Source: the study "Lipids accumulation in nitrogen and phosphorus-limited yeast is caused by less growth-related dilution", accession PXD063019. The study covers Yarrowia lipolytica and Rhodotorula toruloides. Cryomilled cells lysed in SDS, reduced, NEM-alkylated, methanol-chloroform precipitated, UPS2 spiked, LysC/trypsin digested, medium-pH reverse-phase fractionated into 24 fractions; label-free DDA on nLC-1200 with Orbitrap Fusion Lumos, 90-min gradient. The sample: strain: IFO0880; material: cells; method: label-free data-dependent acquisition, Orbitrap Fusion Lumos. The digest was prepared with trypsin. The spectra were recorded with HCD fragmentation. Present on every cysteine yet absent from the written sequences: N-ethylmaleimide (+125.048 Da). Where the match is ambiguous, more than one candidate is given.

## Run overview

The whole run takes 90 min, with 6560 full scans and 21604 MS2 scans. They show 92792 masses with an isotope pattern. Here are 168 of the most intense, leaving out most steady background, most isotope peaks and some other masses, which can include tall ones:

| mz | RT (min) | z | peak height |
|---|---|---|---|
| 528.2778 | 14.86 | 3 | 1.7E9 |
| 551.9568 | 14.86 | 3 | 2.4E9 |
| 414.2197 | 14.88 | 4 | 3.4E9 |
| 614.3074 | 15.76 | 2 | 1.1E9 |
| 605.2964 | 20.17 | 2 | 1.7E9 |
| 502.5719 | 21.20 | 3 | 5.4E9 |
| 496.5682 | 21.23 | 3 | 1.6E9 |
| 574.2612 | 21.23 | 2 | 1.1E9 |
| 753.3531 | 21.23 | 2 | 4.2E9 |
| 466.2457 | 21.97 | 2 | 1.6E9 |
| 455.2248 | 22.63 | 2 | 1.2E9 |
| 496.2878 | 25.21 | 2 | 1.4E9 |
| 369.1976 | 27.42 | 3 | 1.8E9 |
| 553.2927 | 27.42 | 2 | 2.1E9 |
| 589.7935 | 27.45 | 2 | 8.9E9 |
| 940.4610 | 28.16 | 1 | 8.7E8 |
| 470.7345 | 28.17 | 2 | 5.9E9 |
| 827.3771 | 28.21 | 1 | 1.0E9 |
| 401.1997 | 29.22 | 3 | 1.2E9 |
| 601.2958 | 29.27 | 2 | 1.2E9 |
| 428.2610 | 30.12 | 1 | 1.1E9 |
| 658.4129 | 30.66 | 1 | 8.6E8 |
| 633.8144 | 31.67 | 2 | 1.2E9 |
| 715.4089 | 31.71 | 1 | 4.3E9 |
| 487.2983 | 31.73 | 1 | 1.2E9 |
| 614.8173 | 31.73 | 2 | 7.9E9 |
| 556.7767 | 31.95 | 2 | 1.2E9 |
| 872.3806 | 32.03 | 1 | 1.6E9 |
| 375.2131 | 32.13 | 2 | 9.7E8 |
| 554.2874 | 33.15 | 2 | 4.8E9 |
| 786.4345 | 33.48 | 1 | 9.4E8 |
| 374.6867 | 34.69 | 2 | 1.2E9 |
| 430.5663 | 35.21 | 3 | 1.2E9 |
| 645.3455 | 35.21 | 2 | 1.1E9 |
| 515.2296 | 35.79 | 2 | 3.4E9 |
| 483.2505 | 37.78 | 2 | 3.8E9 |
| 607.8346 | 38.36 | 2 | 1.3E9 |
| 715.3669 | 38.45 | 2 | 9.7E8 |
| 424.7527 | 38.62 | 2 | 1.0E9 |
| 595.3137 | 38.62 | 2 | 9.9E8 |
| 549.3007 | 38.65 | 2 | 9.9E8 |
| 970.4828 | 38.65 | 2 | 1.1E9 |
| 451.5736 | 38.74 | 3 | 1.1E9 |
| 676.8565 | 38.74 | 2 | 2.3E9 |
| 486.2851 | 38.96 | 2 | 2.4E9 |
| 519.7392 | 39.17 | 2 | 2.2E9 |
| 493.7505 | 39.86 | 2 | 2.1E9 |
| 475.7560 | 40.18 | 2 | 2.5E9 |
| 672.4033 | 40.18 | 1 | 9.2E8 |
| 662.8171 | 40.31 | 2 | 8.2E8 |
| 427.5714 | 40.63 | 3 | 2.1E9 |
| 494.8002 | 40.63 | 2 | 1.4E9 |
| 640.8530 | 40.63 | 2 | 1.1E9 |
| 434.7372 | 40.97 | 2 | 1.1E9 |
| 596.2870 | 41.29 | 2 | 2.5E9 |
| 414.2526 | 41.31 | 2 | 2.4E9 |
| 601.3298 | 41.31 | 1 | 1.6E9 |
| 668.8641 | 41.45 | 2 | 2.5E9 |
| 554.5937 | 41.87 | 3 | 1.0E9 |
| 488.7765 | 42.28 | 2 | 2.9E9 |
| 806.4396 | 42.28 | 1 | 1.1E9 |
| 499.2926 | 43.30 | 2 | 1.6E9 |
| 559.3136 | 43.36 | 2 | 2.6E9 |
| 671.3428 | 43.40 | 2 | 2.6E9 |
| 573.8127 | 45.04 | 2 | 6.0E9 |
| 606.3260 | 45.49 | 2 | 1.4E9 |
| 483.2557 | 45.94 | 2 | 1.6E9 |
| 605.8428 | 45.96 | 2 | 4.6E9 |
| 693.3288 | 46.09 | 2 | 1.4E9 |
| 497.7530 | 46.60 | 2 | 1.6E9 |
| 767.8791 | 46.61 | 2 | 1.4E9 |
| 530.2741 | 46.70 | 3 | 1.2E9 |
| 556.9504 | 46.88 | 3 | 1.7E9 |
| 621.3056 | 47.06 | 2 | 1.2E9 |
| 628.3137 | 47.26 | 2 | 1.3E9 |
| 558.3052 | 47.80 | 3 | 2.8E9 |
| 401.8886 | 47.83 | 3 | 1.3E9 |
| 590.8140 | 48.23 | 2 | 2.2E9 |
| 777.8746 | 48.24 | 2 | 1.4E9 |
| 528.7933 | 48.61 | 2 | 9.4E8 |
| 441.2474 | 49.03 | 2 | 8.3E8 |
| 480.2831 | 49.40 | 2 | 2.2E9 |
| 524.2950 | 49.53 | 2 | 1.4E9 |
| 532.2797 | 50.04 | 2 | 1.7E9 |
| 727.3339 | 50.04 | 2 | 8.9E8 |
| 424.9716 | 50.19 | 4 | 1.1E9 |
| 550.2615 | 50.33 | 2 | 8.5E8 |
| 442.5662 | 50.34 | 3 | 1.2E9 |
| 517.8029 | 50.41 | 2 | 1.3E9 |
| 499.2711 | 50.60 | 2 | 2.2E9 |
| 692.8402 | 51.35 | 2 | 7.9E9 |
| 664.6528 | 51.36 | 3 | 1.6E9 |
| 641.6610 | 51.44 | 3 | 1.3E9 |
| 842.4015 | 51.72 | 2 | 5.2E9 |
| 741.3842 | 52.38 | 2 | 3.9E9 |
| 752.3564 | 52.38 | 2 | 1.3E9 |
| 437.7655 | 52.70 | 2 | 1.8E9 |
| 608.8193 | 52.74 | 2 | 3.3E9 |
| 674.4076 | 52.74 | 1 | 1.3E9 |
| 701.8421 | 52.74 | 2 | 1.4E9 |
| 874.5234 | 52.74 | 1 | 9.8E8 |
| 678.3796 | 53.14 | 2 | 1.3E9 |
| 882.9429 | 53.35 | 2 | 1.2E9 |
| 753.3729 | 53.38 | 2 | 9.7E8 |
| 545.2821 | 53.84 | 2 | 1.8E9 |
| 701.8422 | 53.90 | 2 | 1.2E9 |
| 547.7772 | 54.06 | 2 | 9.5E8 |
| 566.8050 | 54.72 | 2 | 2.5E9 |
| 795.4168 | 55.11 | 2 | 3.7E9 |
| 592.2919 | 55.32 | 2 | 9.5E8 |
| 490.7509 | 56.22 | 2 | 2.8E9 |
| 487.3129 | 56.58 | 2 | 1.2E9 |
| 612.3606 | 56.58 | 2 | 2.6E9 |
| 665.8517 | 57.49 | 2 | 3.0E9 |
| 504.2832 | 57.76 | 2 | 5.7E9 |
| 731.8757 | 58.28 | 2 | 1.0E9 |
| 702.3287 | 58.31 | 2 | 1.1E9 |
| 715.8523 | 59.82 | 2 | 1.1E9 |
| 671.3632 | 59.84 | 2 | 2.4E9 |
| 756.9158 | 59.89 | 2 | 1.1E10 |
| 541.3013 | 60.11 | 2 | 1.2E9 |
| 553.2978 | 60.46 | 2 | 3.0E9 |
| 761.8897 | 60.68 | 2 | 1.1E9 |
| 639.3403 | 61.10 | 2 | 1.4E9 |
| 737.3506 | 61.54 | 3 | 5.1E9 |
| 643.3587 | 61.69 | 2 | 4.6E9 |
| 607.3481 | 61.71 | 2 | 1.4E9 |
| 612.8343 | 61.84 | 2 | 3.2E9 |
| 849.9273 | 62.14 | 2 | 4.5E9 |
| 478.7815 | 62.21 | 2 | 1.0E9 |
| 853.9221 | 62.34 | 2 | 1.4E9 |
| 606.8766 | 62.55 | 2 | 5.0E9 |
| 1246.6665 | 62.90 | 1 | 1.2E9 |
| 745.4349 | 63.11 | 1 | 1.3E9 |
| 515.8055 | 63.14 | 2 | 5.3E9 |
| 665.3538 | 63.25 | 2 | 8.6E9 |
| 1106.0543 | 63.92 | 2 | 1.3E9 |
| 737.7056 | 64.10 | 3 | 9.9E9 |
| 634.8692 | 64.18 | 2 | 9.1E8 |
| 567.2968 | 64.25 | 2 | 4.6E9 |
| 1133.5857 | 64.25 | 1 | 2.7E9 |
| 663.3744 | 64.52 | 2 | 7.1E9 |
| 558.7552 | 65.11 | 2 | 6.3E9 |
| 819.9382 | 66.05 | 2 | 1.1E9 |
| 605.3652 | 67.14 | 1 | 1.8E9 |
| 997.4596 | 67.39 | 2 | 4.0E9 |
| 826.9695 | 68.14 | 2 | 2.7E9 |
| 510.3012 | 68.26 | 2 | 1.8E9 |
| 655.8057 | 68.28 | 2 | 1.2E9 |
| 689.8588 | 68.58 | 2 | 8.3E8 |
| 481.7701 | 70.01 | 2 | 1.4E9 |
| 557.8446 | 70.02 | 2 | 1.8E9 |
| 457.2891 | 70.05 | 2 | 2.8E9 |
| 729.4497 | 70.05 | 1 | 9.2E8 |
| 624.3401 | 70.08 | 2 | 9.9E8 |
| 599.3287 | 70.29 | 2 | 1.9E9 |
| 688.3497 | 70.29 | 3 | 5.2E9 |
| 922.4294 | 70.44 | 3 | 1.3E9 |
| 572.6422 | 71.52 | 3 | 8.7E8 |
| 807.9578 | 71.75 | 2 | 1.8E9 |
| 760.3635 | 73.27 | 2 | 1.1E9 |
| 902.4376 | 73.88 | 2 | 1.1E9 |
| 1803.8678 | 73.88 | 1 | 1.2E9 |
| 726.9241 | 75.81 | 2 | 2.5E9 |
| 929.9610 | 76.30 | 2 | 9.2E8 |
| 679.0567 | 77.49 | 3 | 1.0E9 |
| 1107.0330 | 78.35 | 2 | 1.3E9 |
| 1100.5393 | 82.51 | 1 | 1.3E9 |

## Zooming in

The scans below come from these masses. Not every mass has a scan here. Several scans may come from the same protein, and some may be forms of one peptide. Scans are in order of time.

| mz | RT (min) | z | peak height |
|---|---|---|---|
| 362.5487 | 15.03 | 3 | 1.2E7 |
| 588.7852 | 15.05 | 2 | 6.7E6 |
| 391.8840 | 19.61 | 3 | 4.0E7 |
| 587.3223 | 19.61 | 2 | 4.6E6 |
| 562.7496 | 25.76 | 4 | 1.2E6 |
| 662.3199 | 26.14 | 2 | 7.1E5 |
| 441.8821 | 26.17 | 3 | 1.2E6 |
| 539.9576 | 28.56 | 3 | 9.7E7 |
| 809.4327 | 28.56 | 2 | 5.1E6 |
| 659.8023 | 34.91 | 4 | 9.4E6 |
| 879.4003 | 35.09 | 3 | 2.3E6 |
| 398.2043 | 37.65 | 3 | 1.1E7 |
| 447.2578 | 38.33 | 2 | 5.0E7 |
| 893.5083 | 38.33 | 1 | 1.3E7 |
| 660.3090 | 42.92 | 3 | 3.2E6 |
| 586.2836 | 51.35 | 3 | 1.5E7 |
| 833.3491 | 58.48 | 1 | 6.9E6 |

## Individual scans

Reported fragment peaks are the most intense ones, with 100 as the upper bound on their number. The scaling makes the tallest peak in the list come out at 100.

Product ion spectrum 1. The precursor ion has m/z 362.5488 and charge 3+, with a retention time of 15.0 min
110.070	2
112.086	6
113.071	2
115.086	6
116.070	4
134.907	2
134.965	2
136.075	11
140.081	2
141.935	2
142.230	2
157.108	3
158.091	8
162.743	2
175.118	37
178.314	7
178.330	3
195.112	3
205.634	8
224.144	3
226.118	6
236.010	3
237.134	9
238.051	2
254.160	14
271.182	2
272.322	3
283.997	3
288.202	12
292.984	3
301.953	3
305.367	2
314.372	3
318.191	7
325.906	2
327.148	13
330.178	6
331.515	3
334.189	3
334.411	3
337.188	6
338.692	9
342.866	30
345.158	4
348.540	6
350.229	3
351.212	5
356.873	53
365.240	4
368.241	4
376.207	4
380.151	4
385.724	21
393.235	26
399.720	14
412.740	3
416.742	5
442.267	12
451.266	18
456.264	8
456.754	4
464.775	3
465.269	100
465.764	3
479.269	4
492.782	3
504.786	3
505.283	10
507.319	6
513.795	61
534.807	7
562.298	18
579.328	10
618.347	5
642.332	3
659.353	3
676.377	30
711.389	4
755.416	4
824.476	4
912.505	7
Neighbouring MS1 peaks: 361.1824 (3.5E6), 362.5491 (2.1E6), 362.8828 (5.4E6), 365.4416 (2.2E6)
Labelled peaks: 175.118 is y1+, 288.202 is y2+, 451.266 is y3+, 579.328 is y4+, 676.377 is y5+, 338.692 is y5++, 416.742 is y6++, 465.269 is y7++, 254.160 is b2+, 205.634 is b3++, 507.319 is b4+, 318.191 is b5++, 399.720 is b6++, 456.264 is b7++, 157.108 is y1-H2O+, 158.091 is y1-NH3+, 562.298 is y4-NH3+, 659.353 is y5-NH3+, 330.178 is y5-NH3++, 912.505 is y7-NH3+, 456.754 is y7-NH3++, 237.134 is b2-NH3+, 393.235 is b3-NH3+, 618.347 is b5-NH3+, 356.873 is prec-NH3+++, 226.118 is int(PQ), 351.212 is int(PRP), 479.269 is int(PRPQ), 642.332 is int(PRPQY), 755.416 is int(PRPQYL), 112.086 is immonium R-NH3, 136.075 is immonium Y
Putative peptide: RPRPQYLR [secure, 99%]

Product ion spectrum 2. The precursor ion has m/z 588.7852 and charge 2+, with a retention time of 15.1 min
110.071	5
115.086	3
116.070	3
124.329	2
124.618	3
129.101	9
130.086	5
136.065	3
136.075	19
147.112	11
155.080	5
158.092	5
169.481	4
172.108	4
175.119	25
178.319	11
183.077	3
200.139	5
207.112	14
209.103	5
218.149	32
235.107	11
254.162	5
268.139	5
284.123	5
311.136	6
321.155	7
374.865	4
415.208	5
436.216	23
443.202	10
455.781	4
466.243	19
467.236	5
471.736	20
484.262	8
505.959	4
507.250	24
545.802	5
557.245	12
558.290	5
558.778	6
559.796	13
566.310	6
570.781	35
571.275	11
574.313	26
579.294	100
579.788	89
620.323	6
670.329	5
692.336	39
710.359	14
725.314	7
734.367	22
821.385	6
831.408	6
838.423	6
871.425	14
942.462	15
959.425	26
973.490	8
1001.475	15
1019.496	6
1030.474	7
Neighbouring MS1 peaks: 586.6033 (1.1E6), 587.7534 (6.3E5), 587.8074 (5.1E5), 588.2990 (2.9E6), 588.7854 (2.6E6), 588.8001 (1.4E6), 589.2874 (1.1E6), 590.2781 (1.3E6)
Labelled peaks: 147.112 is y1+, 218.149 is y2+, 620.323 is y6+, 734.367 is y7+, 871.425 is y8+, 436.216 is y8++, 942.462 is y9+, 471.736 is y9++, 235.107 is b2+, 443.202 is b4+, 557.245 is b5+, 670.329 is b6+, 959.425 is b9+, 129.101 is y1-H2O+, 130.086 is y1-NH3+, 200.139 is y2-H2O+, 207.112 is a2+, 415.208 is a4+, 209.103 is int(AH), 110.071 is immonium H, 136.075 is immonium Y
Putative peptide: YAAHNISSDAK [secure, 99%]

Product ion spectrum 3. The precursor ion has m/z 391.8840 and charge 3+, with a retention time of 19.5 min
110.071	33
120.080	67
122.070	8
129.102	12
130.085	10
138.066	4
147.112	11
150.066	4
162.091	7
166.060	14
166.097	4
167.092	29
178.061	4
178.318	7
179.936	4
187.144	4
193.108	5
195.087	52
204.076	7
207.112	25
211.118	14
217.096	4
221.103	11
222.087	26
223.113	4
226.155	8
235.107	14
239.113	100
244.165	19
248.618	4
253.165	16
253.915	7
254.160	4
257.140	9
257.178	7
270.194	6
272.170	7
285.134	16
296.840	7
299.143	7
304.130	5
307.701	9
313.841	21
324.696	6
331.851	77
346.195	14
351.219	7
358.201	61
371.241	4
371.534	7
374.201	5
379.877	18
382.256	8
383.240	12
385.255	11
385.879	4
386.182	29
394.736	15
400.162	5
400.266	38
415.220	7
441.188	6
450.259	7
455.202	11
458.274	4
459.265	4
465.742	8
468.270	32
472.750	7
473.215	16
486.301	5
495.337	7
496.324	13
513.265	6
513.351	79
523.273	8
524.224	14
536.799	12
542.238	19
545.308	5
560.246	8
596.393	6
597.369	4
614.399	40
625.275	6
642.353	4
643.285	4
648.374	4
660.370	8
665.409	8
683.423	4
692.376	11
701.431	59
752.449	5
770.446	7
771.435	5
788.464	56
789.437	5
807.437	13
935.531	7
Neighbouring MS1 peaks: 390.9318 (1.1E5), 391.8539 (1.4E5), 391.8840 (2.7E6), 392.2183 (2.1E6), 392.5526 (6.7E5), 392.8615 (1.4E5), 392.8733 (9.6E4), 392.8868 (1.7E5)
Labelled peaks: 147.112 is y1+, 244.165 is y2+, 400.266 is y3+, 513.351 is y4+, 257.178 is y4++, 614.399 is y5+, 307.701 is y5++, 701.431 is y6+, 351.219 is y6++, 788.464 is y7+, 394.736 is y7++, 935.531 is y8+, 468.270 is y8++, 536.799 is y9++, 358.201 is y9+++, 239.113 is b2+, 386.182 is b3+, 473.215 is b4+, 560.246 is b5+, 465.742 is b8++, 129.102 is y1-H2O+, 130.085 is y1-NH3+, 226.155 is y2-H2O+, 382.256 is y3-H2O+, 383.240 is y3-NH3+, 495.337 is y4-H2O+, 496.324 is y4-NH3+, 596.393 is y5-H2O+, 597.369 is y5-NH3+, 683.423 is y6-H2O+, 770.446 is y7-H2O+, 771.435 is y7-NH3+, 459.265 is y8-H2O++, 221.103 is b2-H2O+, 455.202 is b4-H2O+, 542.238 is b5-H2O+, 643.285 is b6-H2O+, 211.118 is a2+, 385.879 is prec-H2O+++, 207.112 is int(FS-CO), 217.096 is int(FS-H2O), 235.107 is int(FS), 254.160 is int(RP), 257.140 is int(HF-CO), 270.194 is int(LR), 285.134 is int(HF), 371.241 is int(TLR), 458.274 is int(STLR), 110.071 is immonium H, 120.080 is immonium F
Putative peptide: THFSSTLRPK [secure, 99%]

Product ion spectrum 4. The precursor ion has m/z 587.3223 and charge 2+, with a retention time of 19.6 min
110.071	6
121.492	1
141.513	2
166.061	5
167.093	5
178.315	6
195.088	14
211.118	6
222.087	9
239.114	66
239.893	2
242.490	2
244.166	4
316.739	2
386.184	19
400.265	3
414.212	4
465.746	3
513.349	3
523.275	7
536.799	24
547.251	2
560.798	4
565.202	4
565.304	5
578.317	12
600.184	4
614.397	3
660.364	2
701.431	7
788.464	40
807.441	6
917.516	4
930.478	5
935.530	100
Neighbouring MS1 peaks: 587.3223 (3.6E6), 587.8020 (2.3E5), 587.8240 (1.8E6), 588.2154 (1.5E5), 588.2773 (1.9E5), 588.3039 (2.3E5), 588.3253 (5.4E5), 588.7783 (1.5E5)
The same neutral mass as scan 3, in a different charge state and at about the same time. Shared peaks include that scan's y2+, y3+, y4+, y5+, y6+, y7+, y8+ and y9++.
Labelled peaks: 244.166 is y2+, 400.265 is y3+, 513.349 is y4+, 614.397 is y5+, 701.431 is y6+, 788.464 is y7+, 935.530 is y8+, 536.799 is y9++, 239.114 is b2+, 386.184 is b3+, 930.478 is b8+, 465.746 is b8++, 917.516 is y8-H2O+, 211.118 is a2+, 578.317 is prec-H2O++, 110.071 is immonium H
Putative peptide: THFSSTLRPK [secure, 99%]

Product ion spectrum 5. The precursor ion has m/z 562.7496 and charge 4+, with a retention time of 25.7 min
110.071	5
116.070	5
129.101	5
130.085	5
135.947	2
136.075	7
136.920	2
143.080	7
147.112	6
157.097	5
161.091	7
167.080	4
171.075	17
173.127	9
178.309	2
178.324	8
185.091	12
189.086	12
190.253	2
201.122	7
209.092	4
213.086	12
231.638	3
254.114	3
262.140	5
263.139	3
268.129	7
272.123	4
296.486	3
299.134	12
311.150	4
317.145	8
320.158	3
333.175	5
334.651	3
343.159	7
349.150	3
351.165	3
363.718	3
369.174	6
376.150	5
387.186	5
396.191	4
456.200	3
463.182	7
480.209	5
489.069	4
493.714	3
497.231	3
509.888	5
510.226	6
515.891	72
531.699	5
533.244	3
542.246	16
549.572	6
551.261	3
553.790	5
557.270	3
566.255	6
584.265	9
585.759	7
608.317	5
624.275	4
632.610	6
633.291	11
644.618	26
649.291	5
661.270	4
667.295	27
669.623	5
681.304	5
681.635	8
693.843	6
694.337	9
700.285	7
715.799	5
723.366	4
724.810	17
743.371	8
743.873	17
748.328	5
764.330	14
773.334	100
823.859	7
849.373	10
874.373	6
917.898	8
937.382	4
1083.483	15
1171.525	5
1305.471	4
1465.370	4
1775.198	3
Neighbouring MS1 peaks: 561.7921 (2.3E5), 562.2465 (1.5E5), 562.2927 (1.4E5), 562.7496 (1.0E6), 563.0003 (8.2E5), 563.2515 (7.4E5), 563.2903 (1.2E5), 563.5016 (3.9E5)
Labelled peaks: 147.112 is y1+, 262.140 is y2+, 333.175 is y3+, 633.291 is y5+, 748.328 is y6+, 849.373 is y7+, 493.714 is y8++, 1083.483 is y9+, 542.246 is y9++, 585.759 is y10++, 667.295 is y11++, 724.810 is y12++, 773.334 is y13++, 515.891 is y13+++, 823.859 is y14++, 549.572 is y14+++, 874.373 is y15++, 917.898 is y16++, 644.618 is y17+++, 189.086 is b2+, 317.145 is b3+, 129.101 is y1-H2O+, 130.085 is y1-NH3+, 533.244 is y9-H2O++, 715.799 is y12-H2O++, 764.330 is y13-H2O++, 171.075 is b2-H2O+, 299.134 is b3-H2O+, 396.191 is b4-H2O+, 584.265 is b6-H2O+, 161.091 is a2+, 157.097 is int(PS-CO), 167.080 is int(PS-H2O), 185.091 is int(PS), 213.086 is int(PD), 376.150 is int(PDY), 387.186 is int(PSTT), 463.182 is int(PDYS), 110.071 is immonium H, 136.075 is immonium Y
Putative peptide: STQPSTTPDYSPHTDHYADK [secure, 99%]

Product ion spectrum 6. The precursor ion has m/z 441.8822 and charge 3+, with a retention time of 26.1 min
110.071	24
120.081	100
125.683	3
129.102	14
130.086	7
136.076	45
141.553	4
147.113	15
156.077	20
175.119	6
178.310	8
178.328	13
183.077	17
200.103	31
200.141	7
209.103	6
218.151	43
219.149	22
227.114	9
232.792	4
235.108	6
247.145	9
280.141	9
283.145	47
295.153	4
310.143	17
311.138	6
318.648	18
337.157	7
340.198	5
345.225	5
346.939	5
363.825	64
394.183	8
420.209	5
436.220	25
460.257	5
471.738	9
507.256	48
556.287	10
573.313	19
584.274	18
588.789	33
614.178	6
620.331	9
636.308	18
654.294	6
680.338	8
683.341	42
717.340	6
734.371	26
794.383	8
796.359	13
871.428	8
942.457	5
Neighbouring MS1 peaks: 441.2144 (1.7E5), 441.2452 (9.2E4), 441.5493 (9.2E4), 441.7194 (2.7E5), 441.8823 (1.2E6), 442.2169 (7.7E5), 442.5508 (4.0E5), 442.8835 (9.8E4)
Compared with scan 2, this peptide measures about 147.07 Da heavier. Recurring here: scan 2's y1+, y2+, y6+, y7+, y8+, y8++, y9+ and y9++.
Labelled peaks: 147.113 is y1+, 218.151 is y2+, 420.209 is y4+, 620.331 is y6+, 734.371 is y7+, 871.428 is y8+, 436.220 is y8++, 942.457 is y9+, 471.738 is y9++, 507.256 is y10++, 588.789 is y11++, 311.138 is b2+, 129.102 is y1-H2O+, 130.086 is y1-NH3+, 200.141 is y2-H2O+, 717.340 is y7-NH3+, 283.145 is a2+, 209.103 is int(AH), 235.108 is int(YA), 280.141 is int(AAH), 394.183 is int(AAHN), 110.071 is immonium H, 120.081 is immonium F, 136.076 is immonium Y
Putative peptide: FYAAHNISSDAK [secure, 99%]

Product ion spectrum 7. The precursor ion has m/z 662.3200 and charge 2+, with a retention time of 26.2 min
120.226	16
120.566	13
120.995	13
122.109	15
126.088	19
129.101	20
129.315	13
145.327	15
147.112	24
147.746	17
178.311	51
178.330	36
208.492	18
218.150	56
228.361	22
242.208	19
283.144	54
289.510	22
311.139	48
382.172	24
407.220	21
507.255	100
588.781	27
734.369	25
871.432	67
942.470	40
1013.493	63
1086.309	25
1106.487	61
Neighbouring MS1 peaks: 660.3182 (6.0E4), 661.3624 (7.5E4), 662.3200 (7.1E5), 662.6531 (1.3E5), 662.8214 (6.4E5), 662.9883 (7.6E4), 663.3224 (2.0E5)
The same neutral mass as scan 6, at another charge and at about the same time. The peaks in common include scan 6's b2+, y1+, y2+, y7+, y8+, y9+, y10++ and y11++.
Labelled peaks: 147.112 is y1+, 218.150 is y2+, 734.369 is y7+, 871.432 is y8+, 942.470 is y9+, 1013.493 is y10+, 507.255 is y10++, 588.781 is y11++, 311.139 is b2+, 382.172 is b3+, 1106.487 is b10+, 129.101 is y1-H2O+, 283.144 is a2+
Putative peptide: FYAAHNISSDAK [secure, 99%]

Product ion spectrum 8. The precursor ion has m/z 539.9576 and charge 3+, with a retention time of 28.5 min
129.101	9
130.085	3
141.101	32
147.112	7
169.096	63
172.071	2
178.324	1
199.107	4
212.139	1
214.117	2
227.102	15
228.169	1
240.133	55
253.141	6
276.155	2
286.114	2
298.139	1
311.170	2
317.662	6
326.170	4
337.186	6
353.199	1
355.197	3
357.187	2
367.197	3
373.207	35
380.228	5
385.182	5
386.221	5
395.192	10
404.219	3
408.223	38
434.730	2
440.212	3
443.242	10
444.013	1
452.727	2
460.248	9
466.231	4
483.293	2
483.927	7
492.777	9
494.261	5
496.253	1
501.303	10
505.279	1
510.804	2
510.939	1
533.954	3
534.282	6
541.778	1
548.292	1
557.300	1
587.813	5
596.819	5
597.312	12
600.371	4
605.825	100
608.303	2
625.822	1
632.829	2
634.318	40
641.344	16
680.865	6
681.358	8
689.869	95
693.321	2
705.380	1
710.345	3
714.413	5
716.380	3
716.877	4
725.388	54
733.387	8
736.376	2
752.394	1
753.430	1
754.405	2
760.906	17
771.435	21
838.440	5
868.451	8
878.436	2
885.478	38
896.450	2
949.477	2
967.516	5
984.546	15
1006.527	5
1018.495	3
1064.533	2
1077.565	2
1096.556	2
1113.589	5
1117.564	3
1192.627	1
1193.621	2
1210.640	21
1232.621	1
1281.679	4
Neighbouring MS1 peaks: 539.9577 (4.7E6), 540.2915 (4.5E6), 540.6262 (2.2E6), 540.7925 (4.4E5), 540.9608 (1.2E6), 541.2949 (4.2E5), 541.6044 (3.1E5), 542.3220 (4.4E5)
Labelled peaks: 147.112 is y1+, 276.155 is y2+, 373.207 is y3+, 501.303 is y4+, 600.371 is y5+, 714.413 is y6+, 771.435 is y7+, 386.221 is y7++, 885.478 is y8+, 443.242 is y8++, 984.546 is y9+, 492.777 is y9++, 1113.589 is y10+, 557.300 is y10++, 1210.640 is y11+, 605.825 is y11++, 1281.679 is y12+, 641.344 is y12++, 689.869 is y13++, 460.248 is y13+++, 725.388 is y14++, 483.927 is y14+++, 760.906 is y15++, 169.096 is b2+, 240.133 is b3+, 337.186 is b4+, 408.223 is b5+, 505.279 is b6+, 634.318 is b7+, 733.387 is b8+, 1018.495 is b11+, 1117.564 is b12+, 736.376 is b15++, 129.101 is y1-H2O+, 130.085 is y1-NH3+, 355.197 is y3-H2O+, 483.293 is y4-H2O+, 753.430 is y7-H2O+, 754.405 is y7-NH3+, 868.451 is y8-NH3+, 434.730 is y8-NH3++, 967.516 is y9-NH3+, 1096.556 is y10-NH3+, 548.292 is y10-H2O++, 1192.627 is y11-H2O+, 1193.621 is y11-NH3+, 596.819 is y11-H2O++, 597.312 is y11-NH3++, 632.829 is y12-NH3++, 680.865 is y13-H2O++, 681.358 is y13-NH3++, 716.380 is y14-H2O++, 716.877 is y14-NH3++, 752.394 is y15-NH3++, 141.101 is a2+, 212.139 is a3+, 380.228 is a5+, 533.954 is prec-H2O+++, 534.282 is prec-NH3+++, 172.071 is int(NG), 199.107 is int(PE-CO), 214.117 is int(VN), 227.102 is int(PE), 228.169 is int(VK), 286.114 is int(NGN), 298.139 is int(APE), 311.170 is int(AAPA), 326.170 is int(PEV), 385.182 is int(VNGN), 395.192 is int(PAPE), 440.212 is int(PEVN), 494.261 is int(PAPEV), 608.303 is int(PAPEVN)
Putative peptide: PAAPAPEVNGNVKPEK [secure, 99%]

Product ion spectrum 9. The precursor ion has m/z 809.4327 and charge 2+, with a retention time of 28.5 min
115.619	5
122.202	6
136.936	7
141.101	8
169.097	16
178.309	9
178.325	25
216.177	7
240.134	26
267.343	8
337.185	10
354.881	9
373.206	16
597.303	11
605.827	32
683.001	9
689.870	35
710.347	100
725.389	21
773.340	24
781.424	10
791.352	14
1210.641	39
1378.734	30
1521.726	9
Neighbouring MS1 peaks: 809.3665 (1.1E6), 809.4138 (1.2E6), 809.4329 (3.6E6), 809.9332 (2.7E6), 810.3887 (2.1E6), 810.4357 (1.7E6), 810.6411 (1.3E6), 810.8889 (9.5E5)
The same neutral mass as scan 8, in a different charge state and at about the same time. The peaks in common include scan 8's b2+, b3+, b4+, y3+, y11+, y11++, y13++ and y14++.
Labelled peaks: 373.206 is y3+, 1210.641 is y11+, 605.827 is y11++, 1378.734 is y13+, 689.870 is y13++, 725.389 is y14++, 169.097 is b2+, 240.134 is b3+, 337.185 is b4+, 597.303 is y11-NH3++, 141.101 is a2+
Putative peptide: PAAPAPEVNGNVKPEK [probable, 90%]

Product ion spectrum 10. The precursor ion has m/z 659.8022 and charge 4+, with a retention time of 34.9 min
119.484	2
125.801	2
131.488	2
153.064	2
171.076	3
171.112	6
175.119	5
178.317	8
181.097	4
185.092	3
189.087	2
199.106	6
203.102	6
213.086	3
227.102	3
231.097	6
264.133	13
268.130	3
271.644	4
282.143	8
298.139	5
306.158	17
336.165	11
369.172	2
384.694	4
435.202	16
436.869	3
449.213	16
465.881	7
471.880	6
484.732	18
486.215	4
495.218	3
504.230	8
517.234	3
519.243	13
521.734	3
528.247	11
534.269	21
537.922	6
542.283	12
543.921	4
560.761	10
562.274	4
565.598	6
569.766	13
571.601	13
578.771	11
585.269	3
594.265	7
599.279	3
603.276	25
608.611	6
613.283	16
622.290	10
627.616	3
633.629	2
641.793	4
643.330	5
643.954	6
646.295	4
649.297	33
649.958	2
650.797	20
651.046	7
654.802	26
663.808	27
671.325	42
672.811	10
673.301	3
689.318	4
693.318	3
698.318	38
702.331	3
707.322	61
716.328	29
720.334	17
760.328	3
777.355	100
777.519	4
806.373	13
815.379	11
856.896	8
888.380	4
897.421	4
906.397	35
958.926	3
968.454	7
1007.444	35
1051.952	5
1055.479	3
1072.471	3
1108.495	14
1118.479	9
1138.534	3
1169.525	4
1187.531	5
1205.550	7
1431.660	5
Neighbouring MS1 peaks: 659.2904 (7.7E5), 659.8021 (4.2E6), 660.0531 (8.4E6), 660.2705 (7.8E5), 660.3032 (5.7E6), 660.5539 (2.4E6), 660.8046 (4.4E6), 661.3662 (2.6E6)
Labelled peaks: 175.119 is y1+, 306.158 is y2+, 435.202 is y3+, 534.269 is y4+, 649.297 is y5+, 720.334 is y6+, 777.355 is y7+, 906.397 is y8+, 1007.444 is y9+, 504.230 is y9++, 1108.495 is y10+, 1205.550 is y11+, 603.276 is y11++, 542.283 is b4+, 271.644 is b4++, 671.325 is b5+, 336.165 is b5++, 384.694 is b6++, 897.421 is b7+, 449.213 is b7++, 968.454 is b8+, 484.732 is b8++, 528.247 is b9++, 578.771 is b10++, 622.290 is b11++, 672.811 is b12++, 1431.660 is b13+, 716.328 is b13++, 815.379 is b15++, 543.921 is b15+++, 958.926 is b18++, 760.328 is y7-NH3+, 888.380 is y8-H2O+, 495.218 is y9-H2O++, 1187.531 is y11-H2O+, 594.265 is y11-H2O++, 519.243 is b9-H2O++, 1138.534 is b10-H2O+, 569.766 is b10-H2O++, 613.283 is b11-H2O++, 663.808 is b12-H2O++, 707.322 is b13-H2O++, 806.373 is b15-H2O++, 856.896 is b16-H2O++, 643.330 is a5+, 171.076 is int(ST-H2O), 171.112 is int(PT-CO), 181.097 is int(PT-H2O), 185.092 is int(SP), 189.087 is int(ST), 199.106 is int(PT), 203.102 is int(TT), 213.086 is int(TE-H2O), 227.102 is int(EP), 231.097 is int(TE), 298.139 is int(PEA), 486.215 is int(PEAST)
Putative peptide: RFTHEPEASTSTSPTTEGADVEMR [secure, 99%]

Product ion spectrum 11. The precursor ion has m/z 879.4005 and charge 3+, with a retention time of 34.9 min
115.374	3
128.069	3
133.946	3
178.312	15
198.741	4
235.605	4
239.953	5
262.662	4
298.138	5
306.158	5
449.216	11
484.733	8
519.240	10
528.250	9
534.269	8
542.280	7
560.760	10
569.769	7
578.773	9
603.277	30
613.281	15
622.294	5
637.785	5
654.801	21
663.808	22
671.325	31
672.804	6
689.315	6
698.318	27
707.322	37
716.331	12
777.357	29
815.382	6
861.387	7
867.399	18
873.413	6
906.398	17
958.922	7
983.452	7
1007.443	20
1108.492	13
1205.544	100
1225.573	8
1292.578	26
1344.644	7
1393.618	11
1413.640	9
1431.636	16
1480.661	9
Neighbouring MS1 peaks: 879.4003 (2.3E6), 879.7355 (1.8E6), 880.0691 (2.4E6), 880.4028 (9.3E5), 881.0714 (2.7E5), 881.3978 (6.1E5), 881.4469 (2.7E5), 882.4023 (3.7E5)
The same neutral mass as scan 10, at another charge and at about the same time. Recurring here: scan 10's y2+, y4+, y7+, y8+, y9+, y10+, y11+ and y11++.
Labelled peaks: 306.158 is y2+, 534.269 is y4+, 777.357 is y7+, 906.398 is y8+, 1007.443 is y9+, 1108.492 is y10+, 1205.544 is y11+, 603.277 is y11++, 1292.578 is y12+, 1393.618 is y13+, 1480.661 is y14+, 983.452 is y19++, 542.280 is b4+, 671.325 is b5+, 449.216 is b7++, 484.733 is b8++, 528.250 is b9++, 578.773 is b10++, 622.294 is b11++, 672.804 is b12++, 1431.636 is b13+, 716.331 is b13++, 815.382 is b15++, 958.922 is b18++, 637.785 is y12-H2O++, 861.387 is y17-H2O++, 519.240 is b9-H2O++, 569.769 is b10-H2O++, 1225.573 is b11-H2O+, 613.281 is b11-H2O++, 663.808 is b12-H2O++, 1413.640 is b13-H2O+, 707.322 is b13-H2O++, 873.413 is prec-H2O+++, 298.138 is int(PEA)
Putative peptide: RFTHEPEASTSTSPTTEGADVEMR [secure, 99%]

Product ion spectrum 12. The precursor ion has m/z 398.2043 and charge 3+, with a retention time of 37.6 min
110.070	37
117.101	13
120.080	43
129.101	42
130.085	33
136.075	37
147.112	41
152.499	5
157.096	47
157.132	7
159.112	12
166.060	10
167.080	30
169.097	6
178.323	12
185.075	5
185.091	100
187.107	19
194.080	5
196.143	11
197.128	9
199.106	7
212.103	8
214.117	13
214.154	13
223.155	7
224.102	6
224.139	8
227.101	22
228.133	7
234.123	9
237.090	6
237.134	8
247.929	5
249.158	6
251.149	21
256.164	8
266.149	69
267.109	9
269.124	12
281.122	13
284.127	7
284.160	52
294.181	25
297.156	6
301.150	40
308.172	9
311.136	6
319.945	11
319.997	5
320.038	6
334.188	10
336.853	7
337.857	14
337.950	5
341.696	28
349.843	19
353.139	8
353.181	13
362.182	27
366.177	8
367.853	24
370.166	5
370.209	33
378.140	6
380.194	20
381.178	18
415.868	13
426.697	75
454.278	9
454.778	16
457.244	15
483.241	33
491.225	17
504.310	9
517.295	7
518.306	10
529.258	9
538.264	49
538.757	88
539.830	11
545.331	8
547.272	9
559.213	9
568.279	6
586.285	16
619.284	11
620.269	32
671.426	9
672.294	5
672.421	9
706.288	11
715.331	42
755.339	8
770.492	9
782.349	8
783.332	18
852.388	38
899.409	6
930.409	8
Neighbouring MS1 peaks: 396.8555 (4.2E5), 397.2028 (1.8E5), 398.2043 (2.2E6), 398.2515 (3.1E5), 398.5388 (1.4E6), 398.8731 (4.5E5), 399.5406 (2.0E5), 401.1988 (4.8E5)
Labelled peaks: 147.112 is y1+, 294.181 is y2+, 457.244 is y3+, 586.285 is y4+, 715.331 is y5+, 852.388 is y6+, 426.697 is y6++, 483.241 is y7++, 547.272 is y8++, 228.133 is b2+, 899.409 is b7+, 129.101 is y1-H2O+, 130.085 is y1-NH3+, 568.279 is y4-H2O+, 538.264 is y8-H2O++, 538.757 is y8-NH3++, 362.182 is int(LHE-H2O), 380.194 is int(LHE), 559.213 is int(HEEY), 110.070 is immonium H, 120.080 is immonium F, 136.075 is immonium Y
Putative peptide: VQLHEEYFK [secure, 99%]

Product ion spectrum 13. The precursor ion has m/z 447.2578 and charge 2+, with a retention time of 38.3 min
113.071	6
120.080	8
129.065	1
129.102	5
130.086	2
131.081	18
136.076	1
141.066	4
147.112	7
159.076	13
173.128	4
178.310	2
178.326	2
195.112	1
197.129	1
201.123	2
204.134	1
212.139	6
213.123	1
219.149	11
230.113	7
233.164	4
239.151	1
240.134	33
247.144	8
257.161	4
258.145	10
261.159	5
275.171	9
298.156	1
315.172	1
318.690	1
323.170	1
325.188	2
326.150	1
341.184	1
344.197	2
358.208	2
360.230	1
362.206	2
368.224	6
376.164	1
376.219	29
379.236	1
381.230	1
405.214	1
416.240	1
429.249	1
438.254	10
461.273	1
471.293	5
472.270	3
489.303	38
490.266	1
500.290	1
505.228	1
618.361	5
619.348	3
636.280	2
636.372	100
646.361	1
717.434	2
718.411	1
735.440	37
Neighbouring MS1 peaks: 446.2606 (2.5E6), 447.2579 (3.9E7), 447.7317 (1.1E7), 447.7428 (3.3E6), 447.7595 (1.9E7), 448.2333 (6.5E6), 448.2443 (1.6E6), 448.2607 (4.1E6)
Labelled peaks: 147.112 is y1+, 275.171 is y2+, 376.219 is y3+, 489.303 is y4+, 636.372 is y5+, 318.690 is y5++, 735.440 is y6+, 368.224 is y6++, 159.076 is b2+, 258.145 is b3+, 405.214 is b4+, 619.348 is b6+, 129.102 is y1-H2O+, 130.086 is y1-NH3+, 257.161 is y2-H2O+, 358.208 is y3-H2O+, 471.293 is y4-H2O+, 618.361 is y5-H2O+, 717.434 is y6-H2O+, 718.411 is y6-NH3+, 141.066 is b2-H2O+, 240.134 is b3-H2O+, 500.290 is b5-H2O+, 131.081 is a2+, 438.254 is prec-H2O++, 173.128 is int(TV-CO), 201.123 is int(TV), 219.149 is int(VF-CO), 230.113 is int(TQ), 233.164 is int(FL-CO), 247.144 is int(VF), 261.159 is int(FL), 344.197 is int(FLT-H2O), 360.230 is int(VFL), 362.206 is int(FLT), 461.273 is int(TVFL), 490.266 is int(FLTQ), 120.080 is immonium F
Putative peptide: GTVFLTQK [secure, 99%]

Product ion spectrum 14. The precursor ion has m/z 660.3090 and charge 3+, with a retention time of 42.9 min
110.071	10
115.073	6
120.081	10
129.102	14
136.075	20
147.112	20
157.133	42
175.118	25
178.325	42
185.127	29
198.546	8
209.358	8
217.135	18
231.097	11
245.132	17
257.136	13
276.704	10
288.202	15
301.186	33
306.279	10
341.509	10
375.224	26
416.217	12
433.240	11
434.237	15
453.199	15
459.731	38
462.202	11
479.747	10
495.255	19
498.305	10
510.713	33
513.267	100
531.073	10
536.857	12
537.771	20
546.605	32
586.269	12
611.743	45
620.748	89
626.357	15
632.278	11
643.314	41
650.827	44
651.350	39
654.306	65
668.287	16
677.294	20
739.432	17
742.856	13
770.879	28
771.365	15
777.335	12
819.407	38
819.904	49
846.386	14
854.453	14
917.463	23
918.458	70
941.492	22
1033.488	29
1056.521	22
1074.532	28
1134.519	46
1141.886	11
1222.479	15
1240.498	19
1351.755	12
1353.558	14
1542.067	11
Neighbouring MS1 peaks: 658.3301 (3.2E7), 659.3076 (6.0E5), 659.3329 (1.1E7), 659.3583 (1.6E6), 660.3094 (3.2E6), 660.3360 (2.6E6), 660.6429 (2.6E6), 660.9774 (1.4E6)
Labelled peaks: 147.112 is y1+, 301.186 is y3+, 416.217 is y4+, 513.267 is y5+, 257.136 is y5++, 626.357 is y6+, 739.432 is y7+, 854.453 is y8+, 941.492 is y9+, 1056.521 is y10+, 742.856 is y13++, 632.278 is b5+, 462.202 is b7++, 1240.498 is b10+, 620.748 is b10++, 1353.558 is b11+, 677.294 is b11++, 129.102 is y1-H2O+, 777.335 is b6-H2O+, 453.199 is b7-H2O++, 510.713 is b8-H2O++, 1222.479 is b10-H2O+, 611.743 is b10-H2O++, 668.287 is b11-H2O++, 231.097 is a2+, 654.306 is prec-H2O+++, 110.071 is immonium H, 136.075 is immonium Y
Putative peptide: EEVHHYQDSDLLPN(deam)GPK [secure, 99%]

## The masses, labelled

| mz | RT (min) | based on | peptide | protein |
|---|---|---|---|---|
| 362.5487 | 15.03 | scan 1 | RPRPQYLR | FGENESH: predicted gene_1.535 protein (A0A0K3C4U7) |
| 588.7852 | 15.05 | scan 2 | YAAHNISSDAK | FGENESH: predicted gene_1.535 protein (A0A0K3C4U7) |
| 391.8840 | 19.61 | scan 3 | THFSSTLRPK | Signal recognition particle subunit SRP14 (A0A0K3C4R3) |
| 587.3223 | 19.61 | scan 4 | THFSSTLRPK | Signal recognition particle subunit SRP14 (A0A0K3C4R3) |
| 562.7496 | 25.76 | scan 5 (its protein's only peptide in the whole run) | STQPSTTPDYSPHTDHYADK | BY PROTMAP: gi|472580560|gb|EMS18349.1| protein of Nucleotide-diphospho-sugar transferase, predicted family [Rhodosporidium toruloides NP11] gi|647403519|emb|CDR49622.1| RHTO0S29e00100g1_1 [Rhodosp... (A0A0K3CQ32) (rests on one peptide) |
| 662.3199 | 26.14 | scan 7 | FYAAHNISSDAK | FGENESH: predicted gene_1.535 protein (A0A0K3C4U7) |
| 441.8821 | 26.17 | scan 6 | FYAAHNISSDAK | FGENESH: predicted gene_1.535 protein (A0A0K3C4U7) |
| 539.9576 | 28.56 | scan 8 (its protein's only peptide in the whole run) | PAAPAPEVNGNVKPEK | Zinc finger C2H2 LYAR-type domain-containing protein (A0A0K3CB74) (rests on one peptide) |
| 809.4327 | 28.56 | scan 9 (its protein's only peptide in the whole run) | PAAPAPEVNGNVKPEK | Zinc finger C2H2 LYAR-type domain-containing protein (A0A0K3CB74) (rests on one peptide) |
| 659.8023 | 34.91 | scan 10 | RFTHEPEASTSTSPTTEGADVEMR | Signal recognition particle subunit SRP14 (A0A0K3C4R3) |
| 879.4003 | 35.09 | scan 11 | RFTHEPEASTSTSPTTEGADVEMR | Signal recognition particle subunit SRP14 (A0A0K3C4R3) |
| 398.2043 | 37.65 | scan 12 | VQLHEEYFK | Pyruvate dehydrogenase E1 component subunit alpha (A0A061BKJ2) |
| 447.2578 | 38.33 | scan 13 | GTVFLTQK | Signal recognition particle subunit SRP14 (A0A0K3C4R3) |
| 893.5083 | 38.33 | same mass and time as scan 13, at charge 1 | GTVFLTQK | Signal recognition particle subunit SRP14 (A0A0K3C4R3) |
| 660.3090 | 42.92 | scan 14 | EEVHHYQDSDLLPN(deam)GPK | Pyruvate dehydrogenase E1 component subunit alpha (A0A061BKJ2) |
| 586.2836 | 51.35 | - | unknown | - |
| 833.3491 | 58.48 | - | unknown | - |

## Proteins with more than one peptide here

- Scans 1, 2, 6 and 7: 3 peptides of FGENESH: predicted gene_1.535 protein (FGENESH: predicted gene_1.535, A0A0K3C4U7). These scans cover residues 78-85 and 122-133 of its 261 residues.
- Scans 3, 4, 10, 11 and 13: 3 peptides of Signal recognition particle subunit SRP14 (FGENESH: predicted gene_1.490, A0A0K3C4R3). These scans cover residues 24-55 and 104-113 of its 209 residues.
- Scans 12 and 14: 2 peptides of Pyruvate dehydrogenase E1 component subunit alpha (RHTO0S_18e00540g, A0A061BKJ2). These scans cover residues 44-52 and 396-412 of its 429 residues.